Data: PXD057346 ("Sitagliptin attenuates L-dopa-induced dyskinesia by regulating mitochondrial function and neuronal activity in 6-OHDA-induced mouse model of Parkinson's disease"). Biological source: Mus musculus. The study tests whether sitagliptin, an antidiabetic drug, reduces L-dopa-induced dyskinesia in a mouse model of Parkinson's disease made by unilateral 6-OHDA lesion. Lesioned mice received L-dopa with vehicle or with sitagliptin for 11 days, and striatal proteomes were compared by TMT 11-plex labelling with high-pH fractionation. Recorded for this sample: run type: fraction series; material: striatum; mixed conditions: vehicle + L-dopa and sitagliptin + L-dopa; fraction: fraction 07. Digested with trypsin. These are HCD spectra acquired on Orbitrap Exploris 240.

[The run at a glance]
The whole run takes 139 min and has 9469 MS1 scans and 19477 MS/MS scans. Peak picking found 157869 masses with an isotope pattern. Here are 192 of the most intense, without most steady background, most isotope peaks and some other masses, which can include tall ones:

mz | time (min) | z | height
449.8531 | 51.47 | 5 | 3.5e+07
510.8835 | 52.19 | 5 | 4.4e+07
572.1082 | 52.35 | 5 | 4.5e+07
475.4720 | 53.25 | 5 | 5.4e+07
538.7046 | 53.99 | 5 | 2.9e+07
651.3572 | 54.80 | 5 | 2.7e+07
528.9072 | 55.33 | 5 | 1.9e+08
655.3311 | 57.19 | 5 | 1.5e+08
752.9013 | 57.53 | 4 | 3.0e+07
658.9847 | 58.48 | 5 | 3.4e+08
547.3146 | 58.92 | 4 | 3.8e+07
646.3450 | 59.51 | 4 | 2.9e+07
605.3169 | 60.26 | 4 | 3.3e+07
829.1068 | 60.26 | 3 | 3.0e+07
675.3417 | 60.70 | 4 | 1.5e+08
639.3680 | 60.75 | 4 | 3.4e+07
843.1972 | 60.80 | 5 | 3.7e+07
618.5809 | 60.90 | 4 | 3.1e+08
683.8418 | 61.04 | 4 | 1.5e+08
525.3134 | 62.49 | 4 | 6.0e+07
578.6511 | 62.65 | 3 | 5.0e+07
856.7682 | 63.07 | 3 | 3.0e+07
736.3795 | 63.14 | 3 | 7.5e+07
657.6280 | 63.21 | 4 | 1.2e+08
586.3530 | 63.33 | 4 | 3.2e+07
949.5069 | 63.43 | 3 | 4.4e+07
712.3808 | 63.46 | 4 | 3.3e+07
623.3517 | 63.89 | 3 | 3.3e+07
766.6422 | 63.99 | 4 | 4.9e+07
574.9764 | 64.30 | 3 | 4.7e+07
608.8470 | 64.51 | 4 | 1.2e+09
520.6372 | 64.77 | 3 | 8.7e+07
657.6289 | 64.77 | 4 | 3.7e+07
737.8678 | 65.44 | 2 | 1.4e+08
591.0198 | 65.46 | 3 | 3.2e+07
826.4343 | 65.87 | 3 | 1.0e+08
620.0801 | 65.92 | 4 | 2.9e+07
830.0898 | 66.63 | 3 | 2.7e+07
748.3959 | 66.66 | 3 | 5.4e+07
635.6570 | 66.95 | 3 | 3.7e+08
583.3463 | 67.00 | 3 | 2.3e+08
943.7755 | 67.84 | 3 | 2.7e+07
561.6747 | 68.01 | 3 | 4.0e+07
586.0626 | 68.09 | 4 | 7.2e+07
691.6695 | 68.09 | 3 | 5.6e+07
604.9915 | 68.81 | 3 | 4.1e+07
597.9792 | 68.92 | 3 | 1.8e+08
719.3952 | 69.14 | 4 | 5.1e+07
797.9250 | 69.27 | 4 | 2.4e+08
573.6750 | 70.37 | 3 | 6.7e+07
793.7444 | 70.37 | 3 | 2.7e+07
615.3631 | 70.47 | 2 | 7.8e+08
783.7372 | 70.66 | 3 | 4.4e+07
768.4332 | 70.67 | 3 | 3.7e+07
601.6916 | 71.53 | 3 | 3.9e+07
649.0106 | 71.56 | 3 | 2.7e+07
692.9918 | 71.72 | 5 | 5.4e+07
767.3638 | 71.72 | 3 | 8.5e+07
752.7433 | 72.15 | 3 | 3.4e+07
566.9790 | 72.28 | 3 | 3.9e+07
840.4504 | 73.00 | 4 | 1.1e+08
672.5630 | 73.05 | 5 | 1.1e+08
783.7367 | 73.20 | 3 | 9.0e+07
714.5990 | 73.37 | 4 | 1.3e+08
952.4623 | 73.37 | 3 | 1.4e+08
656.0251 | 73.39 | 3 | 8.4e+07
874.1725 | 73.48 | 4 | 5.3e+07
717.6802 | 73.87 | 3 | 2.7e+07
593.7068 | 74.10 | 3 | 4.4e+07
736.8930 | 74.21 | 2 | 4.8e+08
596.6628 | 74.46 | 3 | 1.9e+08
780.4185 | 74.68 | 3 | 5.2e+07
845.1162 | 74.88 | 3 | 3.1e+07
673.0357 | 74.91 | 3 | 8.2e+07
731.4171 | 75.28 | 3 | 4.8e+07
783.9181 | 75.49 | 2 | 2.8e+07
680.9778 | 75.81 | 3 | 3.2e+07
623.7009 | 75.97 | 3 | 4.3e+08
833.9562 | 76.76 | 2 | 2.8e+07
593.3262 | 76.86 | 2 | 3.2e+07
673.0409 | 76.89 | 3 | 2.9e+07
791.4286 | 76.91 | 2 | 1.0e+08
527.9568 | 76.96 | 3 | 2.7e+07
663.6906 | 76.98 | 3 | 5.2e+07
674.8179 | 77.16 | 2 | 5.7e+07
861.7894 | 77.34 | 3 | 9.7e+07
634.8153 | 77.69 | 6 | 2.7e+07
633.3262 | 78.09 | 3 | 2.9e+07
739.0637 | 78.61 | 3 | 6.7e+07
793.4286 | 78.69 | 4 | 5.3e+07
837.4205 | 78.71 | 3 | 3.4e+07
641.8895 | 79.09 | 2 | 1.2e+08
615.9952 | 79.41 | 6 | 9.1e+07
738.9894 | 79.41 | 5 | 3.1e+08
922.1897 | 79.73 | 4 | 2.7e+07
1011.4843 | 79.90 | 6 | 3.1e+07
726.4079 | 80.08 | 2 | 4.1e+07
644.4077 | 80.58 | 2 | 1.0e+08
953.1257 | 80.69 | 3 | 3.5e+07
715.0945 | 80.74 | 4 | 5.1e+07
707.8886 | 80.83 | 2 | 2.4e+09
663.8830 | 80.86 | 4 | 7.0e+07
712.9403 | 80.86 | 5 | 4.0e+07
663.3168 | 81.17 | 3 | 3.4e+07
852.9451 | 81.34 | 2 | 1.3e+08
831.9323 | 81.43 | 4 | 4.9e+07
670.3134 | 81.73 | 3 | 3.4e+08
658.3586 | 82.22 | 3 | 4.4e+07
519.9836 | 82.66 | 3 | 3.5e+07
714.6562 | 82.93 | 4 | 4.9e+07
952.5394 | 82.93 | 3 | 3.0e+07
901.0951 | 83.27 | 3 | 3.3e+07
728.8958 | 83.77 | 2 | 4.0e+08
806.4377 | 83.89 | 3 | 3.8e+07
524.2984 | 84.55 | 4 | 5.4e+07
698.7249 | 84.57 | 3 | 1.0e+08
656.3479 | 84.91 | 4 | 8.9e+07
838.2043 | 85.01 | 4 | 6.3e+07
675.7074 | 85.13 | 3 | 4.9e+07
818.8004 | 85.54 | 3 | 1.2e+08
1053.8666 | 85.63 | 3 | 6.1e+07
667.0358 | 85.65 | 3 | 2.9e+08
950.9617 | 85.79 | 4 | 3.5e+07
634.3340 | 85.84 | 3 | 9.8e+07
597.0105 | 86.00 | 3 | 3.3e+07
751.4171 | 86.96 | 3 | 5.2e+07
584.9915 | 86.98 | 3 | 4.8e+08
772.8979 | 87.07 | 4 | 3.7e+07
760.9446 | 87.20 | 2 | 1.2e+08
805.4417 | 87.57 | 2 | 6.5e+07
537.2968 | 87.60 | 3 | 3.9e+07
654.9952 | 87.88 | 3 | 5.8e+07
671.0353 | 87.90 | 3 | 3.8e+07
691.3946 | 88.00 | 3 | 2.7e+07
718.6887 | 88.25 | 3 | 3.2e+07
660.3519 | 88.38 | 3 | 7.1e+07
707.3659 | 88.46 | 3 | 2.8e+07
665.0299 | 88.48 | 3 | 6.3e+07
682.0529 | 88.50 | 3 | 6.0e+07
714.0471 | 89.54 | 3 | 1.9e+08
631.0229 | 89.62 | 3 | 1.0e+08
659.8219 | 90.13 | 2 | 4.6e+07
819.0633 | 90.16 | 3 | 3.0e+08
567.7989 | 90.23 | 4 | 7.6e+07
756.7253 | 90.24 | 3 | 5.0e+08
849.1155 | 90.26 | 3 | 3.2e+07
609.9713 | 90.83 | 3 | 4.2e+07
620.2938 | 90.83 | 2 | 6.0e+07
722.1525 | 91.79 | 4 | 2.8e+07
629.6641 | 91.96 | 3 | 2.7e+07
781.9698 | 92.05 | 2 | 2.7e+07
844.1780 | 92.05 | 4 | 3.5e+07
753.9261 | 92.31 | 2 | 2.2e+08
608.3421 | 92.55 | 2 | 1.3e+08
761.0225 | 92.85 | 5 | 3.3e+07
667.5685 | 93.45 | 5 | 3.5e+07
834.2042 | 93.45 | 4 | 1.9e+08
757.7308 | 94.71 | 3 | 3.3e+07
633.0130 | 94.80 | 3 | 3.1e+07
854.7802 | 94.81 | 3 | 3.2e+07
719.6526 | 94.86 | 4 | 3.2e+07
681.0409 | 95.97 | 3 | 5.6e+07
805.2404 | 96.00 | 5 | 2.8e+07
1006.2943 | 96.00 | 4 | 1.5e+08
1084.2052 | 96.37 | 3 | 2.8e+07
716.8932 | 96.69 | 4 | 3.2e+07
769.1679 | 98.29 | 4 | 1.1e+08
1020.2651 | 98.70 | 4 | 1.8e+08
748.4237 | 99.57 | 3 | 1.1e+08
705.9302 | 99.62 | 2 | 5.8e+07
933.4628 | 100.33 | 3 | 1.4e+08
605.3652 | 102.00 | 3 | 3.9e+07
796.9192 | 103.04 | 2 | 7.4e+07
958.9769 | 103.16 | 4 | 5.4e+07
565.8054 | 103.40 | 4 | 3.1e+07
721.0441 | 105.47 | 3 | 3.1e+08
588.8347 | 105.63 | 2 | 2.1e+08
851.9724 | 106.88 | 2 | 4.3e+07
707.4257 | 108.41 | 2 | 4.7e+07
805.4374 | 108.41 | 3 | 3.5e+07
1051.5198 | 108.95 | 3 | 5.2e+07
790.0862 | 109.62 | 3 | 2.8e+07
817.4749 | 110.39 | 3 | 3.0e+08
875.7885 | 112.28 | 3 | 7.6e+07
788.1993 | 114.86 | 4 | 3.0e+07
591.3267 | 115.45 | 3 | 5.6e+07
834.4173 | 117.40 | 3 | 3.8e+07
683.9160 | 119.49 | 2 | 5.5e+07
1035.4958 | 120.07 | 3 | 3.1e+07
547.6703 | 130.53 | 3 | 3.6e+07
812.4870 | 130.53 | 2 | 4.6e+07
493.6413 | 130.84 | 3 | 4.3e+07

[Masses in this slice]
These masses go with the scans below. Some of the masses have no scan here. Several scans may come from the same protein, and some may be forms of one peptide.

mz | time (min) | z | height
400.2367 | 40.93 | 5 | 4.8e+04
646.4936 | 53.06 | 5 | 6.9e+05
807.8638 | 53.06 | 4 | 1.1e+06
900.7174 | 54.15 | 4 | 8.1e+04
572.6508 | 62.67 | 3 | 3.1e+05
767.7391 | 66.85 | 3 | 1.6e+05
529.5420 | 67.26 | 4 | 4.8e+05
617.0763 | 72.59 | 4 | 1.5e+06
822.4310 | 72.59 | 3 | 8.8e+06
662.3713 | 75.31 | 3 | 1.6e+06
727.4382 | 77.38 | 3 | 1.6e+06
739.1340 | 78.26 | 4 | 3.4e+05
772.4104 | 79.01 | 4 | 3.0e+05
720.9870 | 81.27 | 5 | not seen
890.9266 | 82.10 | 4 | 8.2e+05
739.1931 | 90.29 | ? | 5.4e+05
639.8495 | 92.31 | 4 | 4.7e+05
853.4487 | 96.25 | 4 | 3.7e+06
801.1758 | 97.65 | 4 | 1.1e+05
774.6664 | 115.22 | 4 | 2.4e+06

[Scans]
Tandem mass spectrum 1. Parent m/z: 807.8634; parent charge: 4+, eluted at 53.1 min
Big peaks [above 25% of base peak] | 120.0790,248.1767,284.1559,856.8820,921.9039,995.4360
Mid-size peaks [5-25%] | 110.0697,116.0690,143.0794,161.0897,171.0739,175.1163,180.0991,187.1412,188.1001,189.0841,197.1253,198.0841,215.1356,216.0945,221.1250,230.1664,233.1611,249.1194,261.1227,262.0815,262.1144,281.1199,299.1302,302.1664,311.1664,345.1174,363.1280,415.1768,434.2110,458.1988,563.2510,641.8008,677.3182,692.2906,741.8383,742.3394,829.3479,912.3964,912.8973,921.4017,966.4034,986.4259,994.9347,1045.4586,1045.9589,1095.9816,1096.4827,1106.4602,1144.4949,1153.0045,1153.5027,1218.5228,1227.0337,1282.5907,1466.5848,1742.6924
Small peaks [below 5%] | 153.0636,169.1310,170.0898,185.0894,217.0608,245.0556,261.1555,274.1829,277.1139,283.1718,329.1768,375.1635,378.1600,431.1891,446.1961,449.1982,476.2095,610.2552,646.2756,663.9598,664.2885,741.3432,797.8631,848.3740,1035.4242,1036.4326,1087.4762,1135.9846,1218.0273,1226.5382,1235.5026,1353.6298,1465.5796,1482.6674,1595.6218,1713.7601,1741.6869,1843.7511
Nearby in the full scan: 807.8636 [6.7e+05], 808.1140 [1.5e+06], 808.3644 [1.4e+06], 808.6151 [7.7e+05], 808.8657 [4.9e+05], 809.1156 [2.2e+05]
Call: (tmt)-STLM(ox)NTLFNTTFETEEASHHEEC(cam)VR (confidence 90%)
Source protein: Septin-8 (Septin8, Q8CHH9)
Fragment assignments:
- 175.1163: y1 +R
- 274.1829: y2 +V
- 434.2110: y3 +C(cam)
- 563.2510: y4 +E
- 692.2906: y5 +E
- 829.3479: y6 +H
- 415.1768: y6++
- 966.4034: y7 +H
- 1035.4242: y8-H2O
- 1106.4602: y9-H2O
- 1235.5026: y10-H2O
- 1465.5796: y12-H2O
- 1595.6218: y13-NH3
- 1741.6869: y14-H2O
- 1742.6924: y14-NH3
- 311.1664: internal NTL-H2O
- 329.1768: internal NTL
- 345.1174: internal M(ox)NT-H2O
- 363.1280: internal M(ox)NT
- 375.1635: internal LM(ox)N
- 378.1600: internal TFE
- 476.2095: internal TLM(ox)N
- 110.0697: immonium H
- 120.0790: immonium F
- 230.1664: tag ion
- 1036.4326: y8-H2O iso1
- 1466.5848: y12-H2O iso1

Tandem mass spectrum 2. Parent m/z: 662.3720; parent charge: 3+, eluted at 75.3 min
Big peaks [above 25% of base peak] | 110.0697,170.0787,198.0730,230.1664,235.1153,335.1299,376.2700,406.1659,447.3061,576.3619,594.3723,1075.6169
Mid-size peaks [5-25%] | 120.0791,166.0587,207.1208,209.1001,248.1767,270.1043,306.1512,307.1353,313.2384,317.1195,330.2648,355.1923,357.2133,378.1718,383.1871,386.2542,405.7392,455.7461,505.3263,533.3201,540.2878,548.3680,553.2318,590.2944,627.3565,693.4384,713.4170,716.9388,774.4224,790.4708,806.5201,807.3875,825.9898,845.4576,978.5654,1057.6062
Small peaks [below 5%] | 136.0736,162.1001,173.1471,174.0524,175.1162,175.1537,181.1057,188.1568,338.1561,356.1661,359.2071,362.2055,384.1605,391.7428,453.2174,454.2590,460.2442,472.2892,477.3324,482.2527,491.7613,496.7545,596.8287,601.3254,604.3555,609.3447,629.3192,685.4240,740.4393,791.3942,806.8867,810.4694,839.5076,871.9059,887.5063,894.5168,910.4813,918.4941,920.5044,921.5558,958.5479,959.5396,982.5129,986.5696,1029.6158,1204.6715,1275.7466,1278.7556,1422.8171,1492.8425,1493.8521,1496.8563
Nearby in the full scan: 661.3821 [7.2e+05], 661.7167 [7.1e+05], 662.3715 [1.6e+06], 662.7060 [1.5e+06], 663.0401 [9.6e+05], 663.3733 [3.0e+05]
Call: (tmt)-PHAFK(succ)PGDLVFAK(tmt) (confidence 85%); or something else (confidence 15%)
Source protein: Hepatoma-derived growth factor-related protein 2 (Hdgfl2, Q3UMU9)
Fragment assignments:
- 376.2700: y1 +K(tmt)
- 447.3061: y2 +A
- 594.3723: y3 +F
- 693.4384: y4 +V
- 806.5201: y5 +L
- 978.5654: y7 +GD
- 1075.6169: y8 +P
- 910.4813: b5
- 455.7461: b5++
- 590.2944: b8++ +PGD
- 576.3619: y3-H2O
- 1057.6062: y8-H2O
- 270.1043: internal PGD
- 356.1661: internal HAF
- 383.1871: internal K(succ)PG
- 482.2527: internal PGDLV
- 629.3192: internal PGDLVF
- 110.0697: immonium H
- 120.0791: immonium F
- 230.1664: tag ion

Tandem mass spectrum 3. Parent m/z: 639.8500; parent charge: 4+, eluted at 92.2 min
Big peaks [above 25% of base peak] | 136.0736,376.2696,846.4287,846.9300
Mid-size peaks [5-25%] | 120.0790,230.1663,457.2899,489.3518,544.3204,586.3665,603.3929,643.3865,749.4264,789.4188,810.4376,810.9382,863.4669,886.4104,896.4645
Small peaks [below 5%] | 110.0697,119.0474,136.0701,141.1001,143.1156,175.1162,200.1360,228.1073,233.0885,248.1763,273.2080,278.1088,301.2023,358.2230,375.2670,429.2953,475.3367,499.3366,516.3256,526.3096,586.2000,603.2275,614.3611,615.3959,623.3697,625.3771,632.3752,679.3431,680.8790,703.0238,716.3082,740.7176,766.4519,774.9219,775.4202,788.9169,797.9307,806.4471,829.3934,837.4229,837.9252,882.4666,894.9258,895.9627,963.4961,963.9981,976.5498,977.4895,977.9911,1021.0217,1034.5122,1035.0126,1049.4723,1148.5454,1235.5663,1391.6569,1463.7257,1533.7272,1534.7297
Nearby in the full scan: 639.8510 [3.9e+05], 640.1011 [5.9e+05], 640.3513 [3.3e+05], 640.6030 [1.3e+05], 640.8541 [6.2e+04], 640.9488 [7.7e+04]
Call: (tmt)-AGVSVYGIIRDSEDVYNLK(tmt) (confidence 99%)
Source protein: Carboxymethylenebutenolidase homolog (Cmbl, Q8R1G2)
Fragment assignments:
- 376.2696: y1 +K(tmt)
- 489.3518: y2 +L
- 603.3929: y3 +N
- 766.4519: y4 +Y
- 301.2023: b1 +(tmt)-A
- 358.2230: b2 +G
- 457.2899: b3 +V
- 544.3204: b4 +S
- 643.3865: b5 +V
- 806.4471: b6 +Y
- 863.4669: b7 +G
- 976.5498: b8 +I
- 623.3697: b10++ +IR
- 680.8790: b11++ +D
- 788.9169: b13++ +SE
- 846.4287: b14++ +D
- 895.9627: b15++ +V
- 977.4895: b16++ +Y
- 1034.5122: b17++ +N
- 586.3665: y3-NH3
- 749.4264: y4-NH3
- 526.3096: b4-H2O
- 625.3771: b5-H2O
- 614.3611: b10-H2O++
- 837.4229: b14-H2O++
- 273.2080: a1
- 429.2953: a3
- 516.3256: a4
- 615.3959: a5
- 278.1088: internal YN
- 136.0736: immonium Y
- 230.1663: tag ion
- 896.4645: b15++ iso1
- 1035.0126: b17++ iso1

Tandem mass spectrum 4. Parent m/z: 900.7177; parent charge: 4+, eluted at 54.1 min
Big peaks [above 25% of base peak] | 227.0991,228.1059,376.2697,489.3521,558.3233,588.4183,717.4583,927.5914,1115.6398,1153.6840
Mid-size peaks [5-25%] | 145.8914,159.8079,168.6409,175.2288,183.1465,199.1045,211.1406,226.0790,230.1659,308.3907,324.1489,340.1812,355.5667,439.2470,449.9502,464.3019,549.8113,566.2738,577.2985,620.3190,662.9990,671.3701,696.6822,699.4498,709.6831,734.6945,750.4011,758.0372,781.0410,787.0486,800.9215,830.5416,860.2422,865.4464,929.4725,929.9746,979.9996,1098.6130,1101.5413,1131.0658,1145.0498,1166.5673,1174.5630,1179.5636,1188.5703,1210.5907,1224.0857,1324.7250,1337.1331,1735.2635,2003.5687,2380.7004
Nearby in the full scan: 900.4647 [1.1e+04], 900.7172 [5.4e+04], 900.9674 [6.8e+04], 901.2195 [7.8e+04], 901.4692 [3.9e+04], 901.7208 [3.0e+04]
Call: (tmt)-RGK(tmt)AEDPEGTTEQETGGSSAPEPLEVIK(tmt) (confidence 99%)
Source protein: Kelch domain-containing protein 4 (Klhdc4, Q921I2)
Fragment assignments:
- 376.2697: y1 +K(tmt)
- 489.3521: y2 +I
- 588.4183: y3 +V
- 717.4583: y4 +E
- 830.5416: y5 +L
- 927.5914: y6 +P
- 464.3019: y6++
- 1153.6840: y8 +PE
- 1115.6398: b6
- 558.3233: b6++
- 671.3701: b8++ +PE
- 750.4011: b10++ +GT
- 800.9215: b11++ +T
- 865.4464: b12++ +E
- 577.2985: b12+++
- 929.4725: b13++ +Q
- 662.9990: b14+++ +E
- 696.6822: b15+++ +T
- 1101.5413: b17++ +GG
- 734.6945: b17+++
- 1145.0498: b18++ +S
- 1188.5703: b19++ +S
- 1224.0857: b20++ +A
- 1337.1331: b22++ +PE
- 699.4498: y4-H2O
- 1098.6130: b6-NH3
- 549.8113: b6-NH3++
- 1179.5636: b19-H2O++
- 183.1465: internal PL-CO
- 199.1045: internal PE-CO
- 211.1406: internal PL
- 227.0991: internal PE
- 324.1489: internal PEP
- 340.1812: internal EPL
- 439.2470: internal PLEV
- 566.2738: internal PEPLE
- 230.1659: tag ion
- 929.9746: b13++ iso1

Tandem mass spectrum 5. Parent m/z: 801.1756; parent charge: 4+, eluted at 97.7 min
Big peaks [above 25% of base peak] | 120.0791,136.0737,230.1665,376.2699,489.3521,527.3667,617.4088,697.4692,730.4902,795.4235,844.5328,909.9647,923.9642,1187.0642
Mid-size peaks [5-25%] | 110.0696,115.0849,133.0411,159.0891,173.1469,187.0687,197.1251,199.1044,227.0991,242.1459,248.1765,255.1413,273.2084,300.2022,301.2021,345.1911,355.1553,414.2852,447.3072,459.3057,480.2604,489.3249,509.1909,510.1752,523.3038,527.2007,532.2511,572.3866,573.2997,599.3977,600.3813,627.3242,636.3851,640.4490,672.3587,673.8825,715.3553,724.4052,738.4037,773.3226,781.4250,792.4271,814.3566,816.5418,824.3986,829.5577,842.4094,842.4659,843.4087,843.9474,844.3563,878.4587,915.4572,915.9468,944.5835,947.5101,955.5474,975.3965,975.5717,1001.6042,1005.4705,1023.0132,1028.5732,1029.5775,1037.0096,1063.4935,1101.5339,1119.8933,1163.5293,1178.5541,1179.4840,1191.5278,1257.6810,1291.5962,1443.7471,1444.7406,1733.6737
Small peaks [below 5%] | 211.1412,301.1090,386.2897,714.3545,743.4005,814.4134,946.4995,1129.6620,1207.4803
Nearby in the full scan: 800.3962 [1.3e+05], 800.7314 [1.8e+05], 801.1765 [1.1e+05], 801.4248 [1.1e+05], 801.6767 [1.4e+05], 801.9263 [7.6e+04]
Call: (tmt)-ALILGFMAGSRENPC(cam)PEQGDVIQIK(tmt) (confidence 99%)
Source protein: Negative elongation factor A (Nelfa, Q8BG30)
Fragment assignments:
- 376.2699: y1 +K(tmt)
- 489.3521: y2 +I
- 617.4088: y3 +Q
- 730.4902: y4 +I
- 829.5577: y5 +V
- 944.5835: y6 +D
- 1001.6042: y7 +G
- 1129.6620: y8 +Q
- 301.2021: b1 +(tmt)-A
- 414.2852: b2 +L
- 527.3667: b3 +I
- 640.4490: b4 +L
- 697.4692: b5 +G
- 844.5328: b6 +F
- 975.5717: b7 +M
- 673.8825: b11++
- 738.4037: b12++ +E
- 795.4235: b13++ +N
- 843.9474: b14++ +P
- 923.9642: b15++ +C(cam)
- 1037.0096: b17++ +PE
- 1187.0642: b20++ +QGD
- 599.3977: y3-H2O
- 600.3813: y3-NH3
- 915.4572: b15-NH3++
- 1178.5541: b20-NH3++
- 273.2084: a1
- 386.2897: a2
- 816.5418: a6
- 199.1044: internal PE-CO
- 227.0991: internal PE
- 242.1459: internal IQ
- 301.1090: internal QGD
- 355.1553: internal PEQ
- 527.2007: internal PEQGD
- 120.0791: immonium F
- 133.0411: immonium C(cam)
- 230.1665: tag ion
Further peaks fit a co-eluting peptide: (tmt)-DLDVAVLVGSMPR, 2+, precursor 800.94. Ions: b3 573.2997, b5 743.4005, b6 842.4659, b7 955.5474, y10 1028.5732

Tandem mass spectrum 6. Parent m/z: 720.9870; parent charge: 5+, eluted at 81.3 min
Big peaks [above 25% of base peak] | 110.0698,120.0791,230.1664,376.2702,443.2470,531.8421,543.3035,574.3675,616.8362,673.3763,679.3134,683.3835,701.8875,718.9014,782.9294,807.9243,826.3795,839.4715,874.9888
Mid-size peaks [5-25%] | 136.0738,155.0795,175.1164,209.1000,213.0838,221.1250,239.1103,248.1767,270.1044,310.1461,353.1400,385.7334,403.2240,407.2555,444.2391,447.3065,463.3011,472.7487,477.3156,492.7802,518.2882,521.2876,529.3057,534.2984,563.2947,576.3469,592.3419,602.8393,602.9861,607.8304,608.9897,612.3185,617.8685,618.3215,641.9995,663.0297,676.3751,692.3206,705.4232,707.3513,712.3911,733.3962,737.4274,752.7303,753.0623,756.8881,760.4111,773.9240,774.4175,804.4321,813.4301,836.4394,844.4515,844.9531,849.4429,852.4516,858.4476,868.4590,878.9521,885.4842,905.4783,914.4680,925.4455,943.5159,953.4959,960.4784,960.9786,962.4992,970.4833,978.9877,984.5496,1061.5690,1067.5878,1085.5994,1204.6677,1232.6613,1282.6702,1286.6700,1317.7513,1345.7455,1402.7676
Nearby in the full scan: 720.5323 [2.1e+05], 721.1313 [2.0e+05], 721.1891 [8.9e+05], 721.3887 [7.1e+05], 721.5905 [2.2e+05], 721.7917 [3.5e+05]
Call: (tmt)-RLAAEDVTFIGPDTHAIQAMGDK(tmt)IESK(tmt) (confidence 99%)
Source protein: Propionyl-CoA carboxylase alpha chain, mitochondrial (Pcca, Q91ZA3)
Fragment assignments:
- 376.2702: y1 +K(tmt)
- 463.3011: y2 +S
- 592.3419: y3 +E
- 705.4232: y4 +I
- 531.8421: y5++ +K(tmt)
- 617.8685: y7++ +GD
- 683.3835: y8++ +M
- 718.9014: y9++ +A
- 782.9294: y10++ +Q
- 839.4715: y11++ +I
- 874.9888: y12++ +A
- 943.5159: y13++ +H
- 663.0297: y14+++ +T
- 752.7303: y17+++ +GPD
- 385.7334: b5++
- 885.4842: b6 +D
- 443.2470: b6++
- 984.5496: b7 +V
- 492.7802: b7++
- 1085.5994: b8 +T
- 543.3035: b8++
- 1232.6613: b9 +F
- 616.8362: b9++
- 1345.7455: b10 +I
- 673.3763: b10++
- 1402.7676: b11 +G
- 701.8875: b11++
- 807.9243: b13++ +PD
- 858.4476: b14++ +T
- 618.3215: b15+++ +H
- 962.4992: b16++ +A
- 641.9995: b16+++
- 773.9240: y10-H2O++
- 774.4175: y10-NH3++
- 868.4590: b6-NH3
- 1067.5878: b8-H2O
- 534.2984: b8-H2O++
- 607.8304: b9-H2O++
- 849.4429: b14-H2O++
- 953.4959: b16-H2O++
- 1204.6677: a9
- 1317.7513: a10
- 155.0795: internal GP
- 209.1000: internal HA
- 213.0838: internal PD
- 239.1103: internal TH
- 270.1044: internal GPD
- 310.1461: internal THA
- 110.0698: immonium H
- 120.0791: immonium F
- 230.1664: tag ion
- 753.0623: y17+++ iso1

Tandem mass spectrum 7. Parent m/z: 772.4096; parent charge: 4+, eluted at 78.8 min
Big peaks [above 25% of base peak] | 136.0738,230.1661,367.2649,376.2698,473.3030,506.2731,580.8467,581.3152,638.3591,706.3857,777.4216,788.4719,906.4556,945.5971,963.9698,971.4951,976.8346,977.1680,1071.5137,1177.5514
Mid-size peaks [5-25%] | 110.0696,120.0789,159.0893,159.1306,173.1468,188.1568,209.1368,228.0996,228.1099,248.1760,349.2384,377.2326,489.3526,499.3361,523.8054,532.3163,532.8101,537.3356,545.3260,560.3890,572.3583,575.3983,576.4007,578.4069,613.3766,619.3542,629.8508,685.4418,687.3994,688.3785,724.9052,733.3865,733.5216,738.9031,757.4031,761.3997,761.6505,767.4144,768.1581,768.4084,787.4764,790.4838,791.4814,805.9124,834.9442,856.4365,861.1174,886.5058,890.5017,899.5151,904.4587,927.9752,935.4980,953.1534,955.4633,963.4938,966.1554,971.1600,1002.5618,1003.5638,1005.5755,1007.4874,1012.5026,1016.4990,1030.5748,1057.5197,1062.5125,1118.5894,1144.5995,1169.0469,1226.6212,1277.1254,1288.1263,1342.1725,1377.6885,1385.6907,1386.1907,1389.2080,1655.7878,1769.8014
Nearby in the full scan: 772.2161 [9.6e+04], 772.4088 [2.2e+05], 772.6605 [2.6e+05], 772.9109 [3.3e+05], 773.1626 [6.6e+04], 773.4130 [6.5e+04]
Call: (tmt)-FEISAIRDLTTGYDDSQPDK(tmt)K(tmt) (confidence 99%)
Source protein: Phosphopentomutase (Pgm2, Q7TSV4)
Fragment assignments:
- 376.2698: y1 +K(tmt)
- 733.5216: y2 +K(tmt)
- 367.2649: y2++
- 945.5971: y4 +PD
- 473.3030: y4++
- 537.3356: y5++ +Q
- 580.8467: y6++ +S
- 638.3591: y7++ +D
- 805.9124: y10++ +GYD
- 856.4365: y11++ +T
- 963.4938: y13++ +LT
- 861.1174: y19+++
- 377.2326: b1 +(tmt)-F
- 506.2731: b2 +E
- 619.3542: b3 +I
- 706.3857: b4 +S
- 777.4216: b5 +A
- 890.5017: b6 +I
- 523.8054: b7++ +R
- 581.3152: b8++ +D
- 738.9031: b11++ +LTT
- 767.4144: b12++ +G
- 906.4556: b14++ +YD
- 963.9698: b15++ +D
- 1007.4874: b16++ +S
- 1071.5137: b17++ +Q
- 1177.5514: b19++ +PD
- 904.4587: b20+++ +K(tmt)
- 629.8508: y7-NH3++
- 1012.5026: y14-NH3++
- 688.3785: b4-H2O
- 1144.5995: b8-NH3
- 955.4633: b15-NH3++
- 1062.5125: b17-H2O++
- 1169.0469: b19-NH3++
- 349.2384: a1
- 768.1581: precursor-NH3++++
- 120.0789: immonium F
- 136.0738: immonium Y
- 230.1661: tag ion
- 768.4084: precursor-NH3++++ iso1

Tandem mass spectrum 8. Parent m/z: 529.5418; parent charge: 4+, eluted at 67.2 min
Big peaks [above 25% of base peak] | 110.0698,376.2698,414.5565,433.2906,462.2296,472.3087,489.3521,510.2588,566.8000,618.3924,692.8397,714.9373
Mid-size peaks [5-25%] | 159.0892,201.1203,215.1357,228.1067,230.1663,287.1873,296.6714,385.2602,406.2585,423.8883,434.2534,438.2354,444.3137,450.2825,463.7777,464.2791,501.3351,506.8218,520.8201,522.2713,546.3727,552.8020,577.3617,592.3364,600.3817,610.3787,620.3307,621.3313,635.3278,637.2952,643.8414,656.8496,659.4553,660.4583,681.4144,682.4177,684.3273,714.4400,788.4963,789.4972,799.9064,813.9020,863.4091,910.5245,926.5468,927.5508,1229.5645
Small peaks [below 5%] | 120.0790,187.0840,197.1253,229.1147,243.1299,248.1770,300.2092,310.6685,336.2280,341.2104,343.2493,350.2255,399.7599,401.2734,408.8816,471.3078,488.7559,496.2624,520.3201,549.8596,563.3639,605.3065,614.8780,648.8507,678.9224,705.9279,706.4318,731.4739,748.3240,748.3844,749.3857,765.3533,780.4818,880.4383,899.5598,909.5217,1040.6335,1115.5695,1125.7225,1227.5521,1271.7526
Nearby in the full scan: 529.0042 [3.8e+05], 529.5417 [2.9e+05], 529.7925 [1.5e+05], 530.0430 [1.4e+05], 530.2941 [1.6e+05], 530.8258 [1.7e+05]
Call: (tmt)-GFWQDRLHDIEIK(tmt) (confidence 99%)
Source protein: Nitric oxide synthase 3 (Nos3, P70313)
Fragment assignments:
- 376.2698: y1 +K(tmt)
- 489.3521: y2 +I
- 618.3924: y3 +E
- 731.4739: y4 +I
- 287.1873: b1 +(tmt)-G
- 434.2534: b2 +F
- 620.3307: b3 +W
- 748.3844: b4 +Q
- 863.4091: b5 +D
- 510.2588: b6++ +R
- 566.8000: b7++ +L
- 635.3278: b8++ +H
- 423.8883: b8+++
- 692.8397: b9++ +D
- 462.2296: b9+++
- 749.3857: b10++ +I
- 813.9020: b11++ +E
- 600.3817: y3-H2O
- 1115.5695: b7-NH3
- 684.3273: b9-NH3++
- 406.2585: a2
- 592.3364: a3
- 201.1203: internal DI-CO
- 215.1357: internal IE-CO
- 229.1147: internal DI
- 243.1299: internal IE
- 522.2713: internal DRLH
- 110.0698: immonium H
- 120.0790: immonium F
- 159.0892: immonium W
- 230.1663: tag ion

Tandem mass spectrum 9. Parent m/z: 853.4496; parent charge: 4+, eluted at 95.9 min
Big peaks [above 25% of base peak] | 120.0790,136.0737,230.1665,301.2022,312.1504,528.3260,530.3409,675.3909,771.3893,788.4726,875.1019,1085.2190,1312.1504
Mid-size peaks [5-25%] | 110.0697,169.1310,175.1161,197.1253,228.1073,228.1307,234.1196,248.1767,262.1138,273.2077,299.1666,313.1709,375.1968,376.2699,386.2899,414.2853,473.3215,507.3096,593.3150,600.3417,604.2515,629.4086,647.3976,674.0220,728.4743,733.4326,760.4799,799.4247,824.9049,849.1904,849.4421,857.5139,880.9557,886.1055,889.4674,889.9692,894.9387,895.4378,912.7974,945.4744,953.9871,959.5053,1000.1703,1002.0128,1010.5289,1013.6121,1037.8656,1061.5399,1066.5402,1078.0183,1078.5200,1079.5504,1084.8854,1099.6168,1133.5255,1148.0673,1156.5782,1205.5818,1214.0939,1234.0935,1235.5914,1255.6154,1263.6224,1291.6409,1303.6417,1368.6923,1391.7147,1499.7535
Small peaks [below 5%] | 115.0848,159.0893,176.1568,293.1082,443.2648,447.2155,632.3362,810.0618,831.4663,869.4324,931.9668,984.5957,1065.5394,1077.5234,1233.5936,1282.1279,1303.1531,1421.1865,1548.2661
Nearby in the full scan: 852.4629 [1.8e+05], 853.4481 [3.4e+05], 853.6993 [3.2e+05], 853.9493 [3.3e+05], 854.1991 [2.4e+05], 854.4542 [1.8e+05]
Call: (tmt)-AINFLPVDYEIEYVC(cam)RGEREVVGPK(tmt) (confidence 99%)
Source protein: Gamma-aminobutyric acid type B receptor subunit 1 (Gabbr1, Q9WV18)
Fragment assignments:
- 376.2699: y1 +K(tmt)
- 473.3215: y2 +P
- 530.3409: y3 +G
- 629.4086: y4 +V
- 728.4743: y5 +V
- 857.5139: y6 +E
- 1013.6121: y7 +R
- 507.3096: y7++
- 600.3417: y9++ +GE
- 889.4674: y13++
- 593.3150: y13+++
- 953.9871: y14++ +E
- 1010.5289: y15++ +I
- 674.0220: y15+++
- 1156.5782: y17++ +YE
- 771.3893: y17+++
- 1214.0939: y18++ +D
- 1263.6224: y19++ +V
- 1312.1504: y20++ +P
- 875.1019: y20+++
- 1368.6923: y21++ +L
- 912.7974: y21+++
- 301.2022: b1 +(tmt)-A
- 414.2853: b2 +I
- 528.3260: b3 +N
- 675.3909: b4 +F
- 788.4726: b5 +L
- 984.5957: b7 +PV
- 1099.6168: b8 +D
- 1391.7147: b10 +YE
- 799.4247: y12-NH3++
- 880.9557: y13-NH3++
- 945.4744: y14-NH3++
- 1002.0128: y15-NH3++
- 1066.5402: y16-NH3++
- 1148.0673: y17-NH3++
- 1205.5818: y18-NH3++
- 1303.1531: y20-H2O++
- 1303.6417: y20-NH3++
- 273.2077: a1
- 386.2899: a2
- 647.3976: a4
- 760.4799: a5
- 849.1904: precursor-NH3++++
- 169.1310: internal PV-CO
- 197.1253: internal PV
- 228.1307: internal IN
- 234.1196: internal NF-CO
- 262.1138: internal NF
- 293.1082: internal YE
- 312.1504: internal PVD
- 375.1968: internal INF
- 604.2515: internal PVDYE
- 120.0790: immonium F
- 136.0737: immonium Y
- 230.1665: tag ion
- 849.4421: precursor-NH3++++ iso1
- 889.9692: y13++ iso1

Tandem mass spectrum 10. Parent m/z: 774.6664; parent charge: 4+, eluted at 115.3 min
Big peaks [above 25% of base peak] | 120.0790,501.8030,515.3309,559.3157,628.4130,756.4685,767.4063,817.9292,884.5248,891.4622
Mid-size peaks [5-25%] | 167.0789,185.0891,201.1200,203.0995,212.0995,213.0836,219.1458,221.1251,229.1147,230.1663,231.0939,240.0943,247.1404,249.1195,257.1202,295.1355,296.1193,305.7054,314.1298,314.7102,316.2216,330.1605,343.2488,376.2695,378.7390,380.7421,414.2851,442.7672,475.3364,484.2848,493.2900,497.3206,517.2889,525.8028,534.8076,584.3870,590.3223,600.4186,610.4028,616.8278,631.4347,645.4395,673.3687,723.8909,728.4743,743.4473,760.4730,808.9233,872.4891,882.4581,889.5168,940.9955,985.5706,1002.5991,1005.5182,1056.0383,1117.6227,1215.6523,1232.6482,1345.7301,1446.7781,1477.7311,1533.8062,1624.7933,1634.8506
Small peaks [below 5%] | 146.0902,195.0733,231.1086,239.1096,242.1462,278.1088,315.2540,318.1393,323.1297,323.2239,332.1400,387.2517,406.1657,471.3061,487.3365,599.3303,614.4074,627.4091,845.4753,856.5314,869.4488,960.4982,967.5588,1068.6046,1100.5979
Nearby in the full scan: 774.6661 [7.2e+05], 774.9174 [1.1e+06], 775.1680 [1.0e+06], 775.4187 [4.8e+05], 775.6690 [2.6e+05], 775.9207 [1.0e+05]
Call: (tmt)-IATIQQTTEVFTSTLDDLEERVK(tmt) (confidence 99%)
Source protein: Gamma-aminobutyric acid type B receptor subunit 1 (Gabbr1, Q9WV18)
Fragment assignments:
- 376.2695: y1 +K(tmt)
- 475.3364: y2 +V
- 631.4347: y3 +R
- 316.2216: y3++
- 760.4730: y4 +E
- 380.7421: y4++
- 889.5168: y5 +E
- 1002.5991: y6 +L
- 501.8030: y6++
- 1117.6227: y7 +D
- 559.3157: y7++
- 1232.6482: y8 +D
- 616.8278: y8++
- 1345.7301: y9 +L
- 673.3687: y9++
- 1446.7781: y10 +T
- 723.8909: y10++
- 1533.8062: y11 +S
- 767.4063: y11++
- 1634.8506: y12 +T
- 817.9292: y12++
- 891.4622: y13++ +F
- 940.9955: y14++ +V
- 1005.5182: y15++ +E
- 1056.0383: y16++ +T
- 343.2488: b1 +(tmt)-I
- 414.2851: b2 +A
- 515.3309: b3 +T
- 628.4130: b4 +I
- 756.4685: b5 +Q
- 884.5248: b6 +Q
- 985.5706: b7 +T
- 1215.6523: b9 +TE
- 614.4074: y3-NH3
- 743.4473: y4-NH3
- 872.4891: y5-NH3
- 493.2900: y6-NH3++
- 1100.5979: y7-NH3
- 808.9233: y12-H2O++
- 882.4581: y13-H2O++
- 497.3206: b3-H2O
- 610.4028: b4-H2O
- 967.5588: b7-H2O
- 1068.6046: b8-H2O
- 315.2540: a1
- 487.3365: a3
- 600.4186: a4
- 728.4743: a5
- 856.5314: a6
- 185.0891: internal TT-H2O
- 201.1200: internal EV-CO
- 203.0995: internal TT
- 213.0836: internal TE-H2O
- 219.1458: internal VF-CO
- 221.1251: internal FT-CO
- 229.1147: internal EV
- 231.0939: internal TE
- 231.1086: internal FT-H2O
- 242.1462: internal IQ
- 247.1404: internal VF
- 249.1195: internal FT
- 257.1202: internal QQ
- 314.1298: internal TTE-H2O
- 330.1605: internal TEV
- 332.1400: internal TTE
- 120.0790: immonium F
- 230.1663: tag ion

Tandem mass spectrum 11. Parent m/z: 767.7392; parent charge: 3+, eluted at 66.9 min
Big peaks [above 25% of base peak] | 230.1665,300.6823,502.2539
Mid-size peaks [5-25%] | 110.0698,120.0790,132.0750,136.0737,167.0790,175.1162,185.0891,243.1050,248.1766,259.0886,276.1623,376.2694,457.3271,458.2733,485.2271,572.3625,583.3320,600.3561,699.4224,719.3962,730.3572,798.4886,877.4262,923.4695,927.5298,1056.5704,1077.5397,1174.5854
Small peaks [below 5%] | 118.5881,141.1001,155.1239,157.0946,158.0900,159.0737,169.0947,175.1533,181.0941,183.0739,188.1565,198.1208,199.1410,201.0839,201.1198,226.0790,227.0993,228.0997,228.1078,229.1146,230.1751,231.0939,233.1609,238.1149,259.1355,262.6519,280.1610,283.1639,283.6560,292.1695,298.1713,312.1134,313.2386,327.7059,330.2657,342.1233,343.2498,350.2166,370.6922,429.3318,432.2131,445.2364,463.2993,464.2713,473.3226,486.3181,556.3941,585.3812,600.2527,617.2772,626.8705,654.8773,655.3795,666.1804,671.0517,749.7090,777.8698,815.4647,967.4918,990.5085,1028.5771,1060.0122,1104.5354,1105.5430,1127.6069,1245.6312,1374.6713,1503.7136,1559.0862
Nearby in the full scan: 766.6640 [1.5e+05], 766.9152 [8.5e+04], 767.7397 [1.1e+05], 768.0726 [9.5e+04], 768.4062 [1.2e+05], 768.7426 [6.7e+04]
Call: NQK(tmt)VVEEAPSIFLDPETR (confidence 99%)
Source protein: Propionyl-CoA carboxylase alpha chain, mitochondrial (Pcca, Q91ZA3)
Fragment assignments:
- 175.1162: y1 +R
- 276.1623: y2 +T
- 502.2539: y4 +PE
- 617.2772: y5 +D
- 730.3572: y6 +L
- 877.4262: y7 +F
- 990.5085: y8 +I
- 1077.5397: y9 +S
- 1174.5854: y10 +P
- 1245.6312: y11 +A
- 1374.6713: y12 +E
- 1503.7136: y13 +E
- 243.1050: b2 +NQ
- 600.3561: b3 +K(tmt)
- 300.6823: b3++
- 699.4224: b4 +V
- 350.2166: b4++
- 798.4886: b5 +V
- 927.5298: b6 +E
- 464.2713: b6++
- 1056.5704: b7 +E
- 1127.6069: b8 +A
- 158.0900: y1-NH3
- 259.1355: y2-NH3
- 485.2271: y4-NH3
- 600.2527: y5-NH3
- 226.0790: b2-NH3
- 583.3320: b3-NH3
- 292.1695: b3-NH3++
- 572.3625: a3
- 1028.5771: a7
- 141.1001: internal AP-CO
- 157.0946: internal PS-CO
- 167.0790: internal PS-H2O
- 169.0947: internal AP
- 183.0739: internal EA-H2O
- 185.0891: internal PS
- 199.1410: internal VV
- 201.0839: internal EA
- 201.1198: internal SI
- 227.0993: internal PE
- 229.1146: internal VE
- 231.0939: internal ET
- 259.0886: internal EE
- 280.1610: internal PSI-H2O
- 298.1713: internal PSI
- 342.1233: internal DPE
- 429.3318: internal K(tmt)V-CO
- 445.2364: internal PSIF
- 457.3271: internal K(tmt)V
- 486.3181: internal QK(tmt)
- 556.3941: internal K(tmt)VV
- 585.3812: internal QK(tmt)V
- 120.0790: immonium F
- 230.1665: tag ion

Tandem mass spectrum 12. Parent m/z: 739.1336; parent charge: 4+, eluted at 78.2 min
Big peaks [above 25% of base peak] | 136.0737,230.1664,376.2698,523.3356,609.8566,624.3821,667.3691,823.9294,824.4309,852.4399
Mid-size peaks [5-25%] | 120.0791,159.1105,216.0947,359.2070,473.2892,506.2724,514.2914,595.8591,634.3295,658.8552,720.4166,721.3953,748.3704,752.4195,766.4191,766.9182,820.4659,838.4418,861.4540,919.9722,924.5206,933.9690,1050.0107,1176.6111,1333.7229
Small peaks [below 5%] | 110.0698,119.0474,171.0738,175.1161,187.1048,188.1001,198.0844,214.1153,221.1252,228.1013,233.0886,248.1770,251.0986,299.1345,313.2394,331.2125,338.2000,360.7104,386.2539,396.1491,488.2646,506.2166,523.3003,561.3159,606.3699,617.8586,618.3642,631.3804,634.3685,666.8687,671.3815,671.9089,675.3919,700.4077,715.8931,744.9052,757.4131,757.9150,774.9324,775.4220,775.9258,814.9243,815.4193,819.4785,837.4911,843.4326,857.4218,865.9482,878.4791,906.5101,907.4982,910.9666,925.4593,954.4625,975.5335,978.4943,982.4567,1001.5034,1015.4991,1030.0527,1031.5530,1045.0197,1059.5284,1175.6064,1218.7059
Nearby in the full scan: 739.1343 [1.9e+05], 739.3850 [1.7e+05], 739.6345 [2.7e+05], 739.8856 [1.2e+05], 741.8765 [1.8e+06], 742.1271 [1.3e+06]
Call: (tmt)-EFQNLK(tmt)DPTN(deam)GYYSVNTFK(tmt) (confidence 98%)
Source protein: Kin of IRRE-like protein 3 (Kirrel3, Q8BR86)
Fragment assignments:
- 376.2698: y1 +K(tmt)
- 523.3356: y2 +F
- 624.3821: y3 +T
- 837.4911: y5 +VN
- 924.5206: y6 +S
- 359.2070: b1 +(tmt)-E
- 506.2724: b2 +F
- 634.3295: b3 +Q
- 748.3704: b4 +N
- 861.4540: b5 +L
- 1218.7059: b6 +K(tmt)
- 609.8566: b6++
- 1333.7229: b7 +D
- 667.3691: b7++
- 715.8931: b8++ +P
- 766.4191: b9++ +T
- 823.9294: b10++ +N(deam)
- 852.4399: b11++ +G
- 933.9690: b12++ +Y
- 1015.4991: b13++ +Y
- 606.3699: y3-H2O
- 720.4166: y4-H2O
- 721.3953: y4-NH3
- 360.7104: y4-H2O++
- 819.4785: y5-H2O
- 820.4659: y5-NH3
- 906.5101: y6-H2O
- 907.4982: y6-NH3
- 488.2646: b2-H2O
- 658.8552: b7-NH3++
- 757.4131: b9-H2O++
- 814.9243: b10-H2O++
- 815.4193: b10-NH3++
- 843.4326: b11-H2O++
- 925.4593: b12-NH3++
- 1050.0107: b14-H2O++
- 331.2125: a1
- 159.1105: internal SV-CO
- 187.1048: internal SV
- 188.1001: internal NT-CO
- 198.0844: internal NT-H2O
- 214.1153: internal VN
- 216.0947: internal NT
- 233.0886: internal YS-H2O
- 251.0986: internal YS
- 671.3815: internal K(tmt)DPT
- 700.4077: internal NLK(tmt)D
- 120.0791: immonium F
- 136.0737: immonium Y
- 230.1664: tag ion
- 757.9150: b9-H2O++ iso1
- 766.9182: b9++ iso1
- 824.4309: b10++ iso1

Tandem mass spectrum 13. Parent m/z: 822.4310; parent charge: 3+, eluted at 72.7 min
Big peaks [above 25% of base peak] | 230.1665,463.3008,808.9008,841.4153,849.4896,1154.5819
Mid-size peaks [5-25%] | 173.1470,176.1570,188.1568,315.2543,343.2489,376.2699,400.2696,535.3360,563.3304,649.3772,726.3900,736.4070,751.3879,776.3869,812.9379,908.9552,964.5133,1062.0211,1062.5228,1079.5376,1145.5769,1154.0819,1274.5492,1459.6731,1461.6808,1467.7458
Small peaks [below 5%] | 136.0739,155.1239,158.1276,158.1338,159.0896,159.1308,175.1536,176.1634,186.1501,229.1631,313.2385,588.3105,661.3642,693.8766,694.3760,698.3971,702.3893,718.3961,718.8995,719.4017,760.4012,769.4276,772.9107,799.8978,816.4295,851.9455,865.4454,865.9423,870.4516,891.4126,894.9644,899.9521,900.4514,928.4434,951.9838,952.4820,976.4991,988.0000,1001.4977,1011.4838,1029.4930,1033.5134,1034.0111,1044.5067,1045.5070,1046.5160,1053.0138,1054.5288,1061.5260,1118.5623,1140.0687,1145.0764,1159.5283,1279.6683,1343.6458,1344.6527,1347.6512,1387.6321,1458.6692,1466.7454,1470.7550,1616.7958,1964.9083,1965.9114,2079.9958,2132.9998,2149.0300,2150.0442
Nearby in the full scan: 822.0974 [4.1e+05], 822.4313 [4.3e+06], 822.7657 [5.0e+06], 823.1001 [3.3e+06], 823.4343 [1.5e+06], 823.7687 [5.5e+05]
Call: (tmt)-IGYYDSTK(tmt)DDLSWSK(tmt) (confidence 99%)
Source protein: Gamma-aminobutyric acid type B receptor subunit 1 (Gabbr1, Q9WV18)
Fragment assignments:
- 376.2699: y1 +K(tmt)
- 463.3008: y2 +S
- 649.3772: y3 +W
- 736.4070: y4 +S
- 849.4896: y5 +L
- 964.5133: y6 +D
- 1079.5376: y7 +D
- 718.8995: y8++ +K(tmt)
- 769.4276: y9++ +T
- 812.9379: y10++ +S
- 870.4516: y11++ +D
- 951.9838: y12++ +Y
- 1033.5134: y13++ +Y
- 1062.0211: y14++ +G
- 343.2489: b1 +(tmt)-I
- 400.2696: b2 +G
- 563.3304: b3 +Y
- 726.3900: b4 +Y
- 841.4153: b5 +D
- 928.4434: b6 +S
- 1029.4930: b7 +T
- 693.8766: b8++ +K(tmt)
- 751.3879: b9++ +D
- 1616.7958: b10 +D
- 808.9008: b10++
- 865.4454: b11++ +L
- 908.9552: b12++ +S
- 1045.5070: b14++ +WS
- 718.3961: y4-H2O
- 1061.5260: y7-H2O
- 1062.5228: y7-NH3
- 1053.0138: y14-H2O++
- 1011.4838: b7-H2O
- 799.8978: b10-H2O++
- 899.9521: b12-H2O++
- 900.4514: b12-NH3++
- 315.2543: a1
- 535.3360: a3
- 698.3971: a4
- 1001.4977: a7
- 816.4295: precursor-H2O+++
- 588.3105: internal K(tmt)DD
- 661.3642: internal DSTK(tmt)
- 136.0739: immonium Y
- 159.0896: immonium W
- 230.1665: tag ion
- 694.3760: b8++ iso1
- 719.4017: y8++ iso1
- 865.9423: b11++ iso1
- 952.4820: y12++ iso1
- 1034.0111: y13++ iso1

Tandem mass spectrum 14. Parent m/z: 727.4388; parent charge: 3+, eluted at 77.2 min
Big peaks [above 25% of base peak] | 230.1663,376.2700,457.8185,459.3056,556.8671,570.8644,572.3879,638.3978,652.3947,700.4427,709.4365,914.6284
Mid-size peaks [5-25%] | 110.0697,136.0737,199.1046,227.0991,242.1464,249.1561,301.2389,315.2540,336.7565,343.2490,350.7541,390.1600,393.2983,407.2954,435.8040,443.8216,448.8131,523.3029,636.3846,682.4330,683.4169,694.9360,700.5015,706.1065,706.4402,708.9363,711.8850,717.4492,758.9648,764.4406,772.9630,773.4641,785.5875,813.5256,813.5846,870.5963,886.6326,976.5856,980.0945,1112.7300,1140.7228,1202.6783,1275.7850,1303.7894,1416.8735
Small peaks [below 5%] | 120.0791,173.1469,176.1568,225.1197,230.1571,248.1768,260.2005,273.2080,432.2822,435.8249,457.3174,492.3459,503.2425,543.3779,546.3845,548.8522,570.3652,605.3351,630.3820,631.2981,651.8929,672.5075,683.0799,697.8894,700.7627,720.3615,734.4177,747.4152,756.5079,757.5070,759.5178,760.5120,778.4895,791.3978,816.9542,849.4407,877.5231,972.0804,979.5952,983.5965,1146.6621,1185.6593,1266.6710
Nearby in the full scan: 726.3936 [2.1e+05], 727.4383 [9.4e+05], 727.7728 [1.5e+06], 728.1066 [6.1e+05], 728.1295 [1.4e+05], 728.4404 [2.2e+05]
Call: (tmt)-LK(tmt)LTPEYLQLM(ox)K(tmt) (confidence 99%)
Source protein: Erlin-2 (Erlin2, Q8BFZ9)
Fragment assignments:
- 376.2700: y1 +K(tmt)
- 523.3029: y2 +M(ox)
- 636.3846: y3 +L
- 764.4406: y4 +Q
- 877.5231: y5 +L
- 1266.6710: y8 +PEY
- 343.2490: b1 +(tmt)-L
- 700.5015: b2 +K(tmt)
- 350.7541: b2++
- 813.5846: b3 +L
- 407.2954: b3++
- 914.6284: b4 +T
- 457.8185: b4++
- 1140.7228: b6 +PE
- 570.8644: b6++
- 1303.7894: b7 +Y
- 652.3947: b7++
- 1416.8735: b8 +L
- 708.9363: b8++
- 772.9630: b9++ +Q
- 459.3056: y2-CH4SO
- 572.3879: y3-CH4SO
- 700.4427: y4-CH4SO
- 747.4152: y4-NH3
- 813.5256: y5-CH4SO
- 976.5856: y6-CH4SO
- 1202.6783: y8-CH4SO
- 448.8131: b4-H2O++
- 315.2540: a1
- 672.5075: a2
- 785.5875: a3
- 886.6326: a4
- 1112.7300: a6
- 1275.7850: a7
- 706.1065: precursor-CH4SO+++
- 199.1046: internal TP
- 227.0991: internal PE
- 242.1464: internal LQ
- 390.1600: internal PEY
- 503.2425: internal PEYL
- 631.2981: internal PEYLQ
- 136.0737: immonium Y
- 230.1663: tag ion
- 706.4402: precursor-CH4SO+++ iso1
- 709.4365: b8++ iso1
- 773.4641: b9++ iso1
Further peaks fit a co-eluting peptide: (tmt)-LYLDDSEK(tmt)PLEENLADNDK(tmt), 4+, precursor 727.88. Ions: y3 605.3351, y4 720.3615, b4 734.4177, y5 791.3978, b5 849.4407

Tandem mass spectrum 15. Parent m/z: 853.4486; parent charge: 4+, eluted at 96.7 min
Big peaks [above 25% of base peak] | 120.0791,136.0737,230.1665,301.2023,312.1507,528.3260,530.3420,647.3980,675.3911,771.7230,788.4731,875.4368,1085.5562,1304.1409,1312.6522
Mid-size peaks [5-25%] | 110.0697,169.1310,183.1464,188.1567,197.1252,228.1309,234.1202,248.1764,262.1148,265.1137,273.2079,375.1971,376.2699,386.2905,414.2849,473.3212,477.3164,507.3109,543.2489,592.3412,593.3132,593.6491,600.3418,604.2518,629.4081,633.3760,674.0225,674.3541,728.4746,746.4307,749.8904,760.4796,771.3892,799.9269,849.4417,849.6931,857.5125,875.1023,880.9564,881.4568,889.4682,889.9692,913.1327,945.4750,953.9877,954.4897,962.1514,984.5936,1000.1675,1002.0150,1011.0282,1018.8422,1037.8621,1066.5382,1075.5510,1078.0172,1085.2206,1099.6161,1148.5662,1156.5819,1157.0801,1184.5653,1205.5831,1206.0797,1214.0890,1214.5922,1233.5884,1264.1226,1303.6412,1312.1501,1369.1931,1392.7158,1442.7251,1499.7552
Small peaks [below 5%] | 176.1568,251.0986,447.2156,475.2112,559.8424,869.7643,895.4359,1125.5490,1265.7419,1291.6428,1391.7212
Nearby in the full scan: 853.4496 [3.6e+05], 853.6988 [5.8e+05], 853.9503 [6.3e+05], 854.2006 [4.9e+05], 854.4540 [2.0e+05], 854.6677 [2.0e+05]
The same precursor as scan 9. The peaks in common include that scan's y13+++, y14++, y15+++, y17++, y17+++, y18++, y20++ and y20+++.
Call: (tmt)-AINFLPVDYEIEYVC(cam)RGEREVVGPK(tmt) (confidence 99%)
Source protein: Gamma-aminobutyric acid type B receptor subunit 1 (Gabbr1, Q9WV18)
Fragment assignments:
- 376.2699: y1 +K(tmt)
- 473.3212: y2 +P
- 530.3420: y3 +G
- 629.4081: y4 +V
- 728.4746: y5 +V
- 857.5125: y6 +E
- 507.3109: y7++ +R
- 600.3418: y9++ +GE
- 889.4682: y13++
- 593.3132: y13+++
- 953.9877: y14++ +E
- 674.0225: y15+++ +I
- 1156.5819: y17++ +YE
- 771.3892: y17+++
- 1214.0890: y18++ +D
- 1312.1501: y20++ +PV
- 875.1023: y20+++
- 301.2023: b1 +(tmt)-A
- 414.2849: b2 +I
- 528.3260: b3 +N
- 675.3911: b4 +F
- 788.4731: b5 +L
- 984.5936: b7 +PV
- 1099.6161: b8 +D
- 1391.7212: b10 +YE
- 749.8904: y11-NH3++
- 880.9564: y13-NH3++
- 945.4750: y14-NH3++
- 1002.0150: y15-NH3++
- 1066.5382: y16-NH3++
- 1205.5831: y18-NH3++
- 1303.6412: y20-NH3++
- 273.2079: a1
- 386.2905: a2
- 647.3980: a4
- 760.4796: a5
- 169.1310: internal PV-CO
- 197.1252: internal PV
- 228.1309: internal IN
- 234.1202: internal NF-CO
- 262.1148: internal NF
- 312.1507: internal PVD
- 375.1971: internal INF
- 475.2112: internal PVDY
- 604.2518: internal PVDYE
- 120.0791: immonium F
- 136.0737: immonium Y
- 230.1665: tag ion
- 674.3541: y15+++ iso1
- 881.4568: y13-NH3++ iso1
- 889.9692: y13++ iso1
- 954.4897: y14++ iso1
- 1157.0801: y17++ iso1
- 1214.5922: y18++ iso1
- 1304.1409: y20-NH3++ iso1
- 1392.7158: b10 iso1

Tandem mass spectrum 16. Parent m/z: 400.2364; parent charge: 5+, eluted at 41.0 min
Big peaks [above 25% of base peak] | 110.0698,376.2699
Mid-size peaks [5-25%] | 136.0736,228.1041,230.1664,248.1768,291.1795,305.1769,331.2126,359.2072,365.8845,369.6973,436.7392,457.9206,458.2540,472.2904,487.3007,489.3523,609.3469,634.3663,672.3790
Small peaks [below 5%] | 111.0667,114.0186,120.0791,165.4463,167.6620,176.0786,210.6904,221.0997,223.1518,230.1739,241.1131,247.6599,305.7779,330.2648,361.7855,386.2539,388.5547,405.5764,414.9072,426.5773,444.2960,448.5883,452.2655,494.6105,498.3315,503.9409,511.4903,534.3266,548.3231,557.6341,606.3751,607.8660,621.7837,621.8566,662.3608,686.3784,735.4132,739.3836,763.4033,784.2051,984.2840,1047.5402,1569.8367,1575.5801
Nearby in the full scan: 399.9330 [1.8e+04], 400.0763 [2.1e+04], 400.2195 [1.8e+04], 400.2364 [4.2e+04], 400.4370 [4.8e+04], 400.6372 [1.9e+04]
Call: (tmt)-ELHEK(tmt)FEHLK(tmt) (confidence 99%)
Source protein: Septin-8 (Septin8, Q8CHH9)
Fragment assignments:
- 376.2699: y1 +K(tmt)
- 489.3523: y2 +L
- 359.2072: b1 +(tmt)-E
- 472.2904: b2 +L
- 609.3469: b3 +H
- 305.1769: b3++
- 369.6973: b4++ +E
- 548.3231: b5++ +K(tmt)
- 365.8845: b5+++
- 621.8566: b6++ +F
- 414.9072: b6+++
- 686.3784: b7++ +E
- 457.9206: b7+++
- 331.2126: a1
- 444.2960: a2
- 487.3007: internal EK(tmt)
- 634.3663: internal EK(tmt)F
- 763.4033: internal EK(tmt)FE
- 110.0698: immonium H
- 120.0791: immonium F
- 230.1664: tag ion
- 458.2540: b7+++ iso1

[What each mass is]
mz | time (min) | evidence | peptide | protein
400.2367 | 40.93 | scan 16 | (tmt)-ELHEK(tmt)FEHLK(tmt) | Septin8
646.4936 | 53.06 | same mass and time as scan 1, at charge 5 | (tmt)-STLM(ox)NTLFNTTFETEEASHHEEC(cam)VR | Septin8
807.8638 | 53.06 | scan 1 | (tmt)-STLM(ox)NTLFNTTFETEEASHHEEC(cam)VR | Septin8
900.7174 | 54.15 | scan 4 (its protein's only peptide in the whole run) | (tmt)-RGK(tmt)AEDPEGTTEQETGGSSAPEPLEVIK(tmt) | Klhdc4 (rests on one peptide)
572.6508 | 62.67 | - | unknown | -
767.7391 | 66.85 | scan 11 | NQK(tmt)VVEEAPSIFLDPETR | Pcca
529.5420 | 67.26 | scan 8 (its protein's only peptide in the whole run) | (tmt)-GFWQDRLHDIEIK(tmt) | Nos3 (rests on one peptide)
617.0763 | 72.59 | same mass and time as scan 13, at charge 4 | (tmt)-IGYYDSTK(tmt)DDLSWSK(tmt) | Gabbr1
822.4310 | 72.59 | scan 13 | (tmt)-IGYYDSTK(tmt)DDLSWSK(tmt) | Gabbr1
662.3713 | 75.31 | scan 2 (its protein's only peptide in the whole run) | (tmt)-PHAFK(succ)PGDLVFAK(tmt) | Hdgfl2 (rests on one peptide)
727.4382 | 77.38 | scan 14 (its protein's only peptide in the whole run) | (tmt)-LK(tmt)LTPEYLQLM(ox)K(tmt) | Erlin2 (rests on one peptide)
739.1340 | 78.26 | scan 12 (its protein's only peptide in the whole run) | (tmt)-EFQNLK(tmt)DPTN(deam)GYYSVNTFK(tmt) | Kirrel3 (rests on one peptide)
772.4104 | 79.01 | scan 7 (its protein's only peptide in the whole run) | (tmt)-FEISAIRDLTTGYDDSQPDK(tmt)K(tmt) | Pgm2 (rests on one peptide)
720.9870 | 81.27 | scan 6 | (tmt)-RLAAEDVTFIGPDTHAIQAMGDK(tmt)IESK(tmt) | Pcca
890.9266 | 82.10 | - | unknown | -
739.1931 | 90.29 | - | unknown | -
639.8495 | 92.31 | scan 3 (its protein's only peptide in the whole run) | (tmt)-AGVSVYGIIRDSEDVYNLK(tmt) | Cmbl (rests on one peptide)
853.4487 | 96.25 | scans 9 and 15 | (tmt)-AINFLPVDYEIEYVC(cam)RGEREVVGPK(tmt) | Gabbr1
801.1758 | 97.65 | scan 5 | (tmt)-ALILGFMAGSRENPC(cam)PEQGDVIQIK(tmt) | Nelfa
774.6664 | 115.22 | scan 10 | (tmt)-IATIQQTTEVFTSTLDDLEERVK(tmt) | Gabbr1

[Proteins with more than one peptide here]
- Scans 1 and 16: 2 peptides of Septin-8 (Septin8, Q8CHH9). These scans cover residues 58-82 and 365-374 of its 429 residues.
- Scans 6 and 11: 2 peptides of Propionyl-CoA carboxylase alpha chain, mitochondrial (Pcca, Q91ZA3). These scans cover residues 151-177 and 292-309 of its 724 residues.
- Scans 9, 10, 13 and 15: 3 peptides of Gamma-aminobutyric acid type B receptor subunit 1 (Gabbr1, Q9WV18). These scans cover residues 52-76, 308-330 and 549-563 of its 960 residues.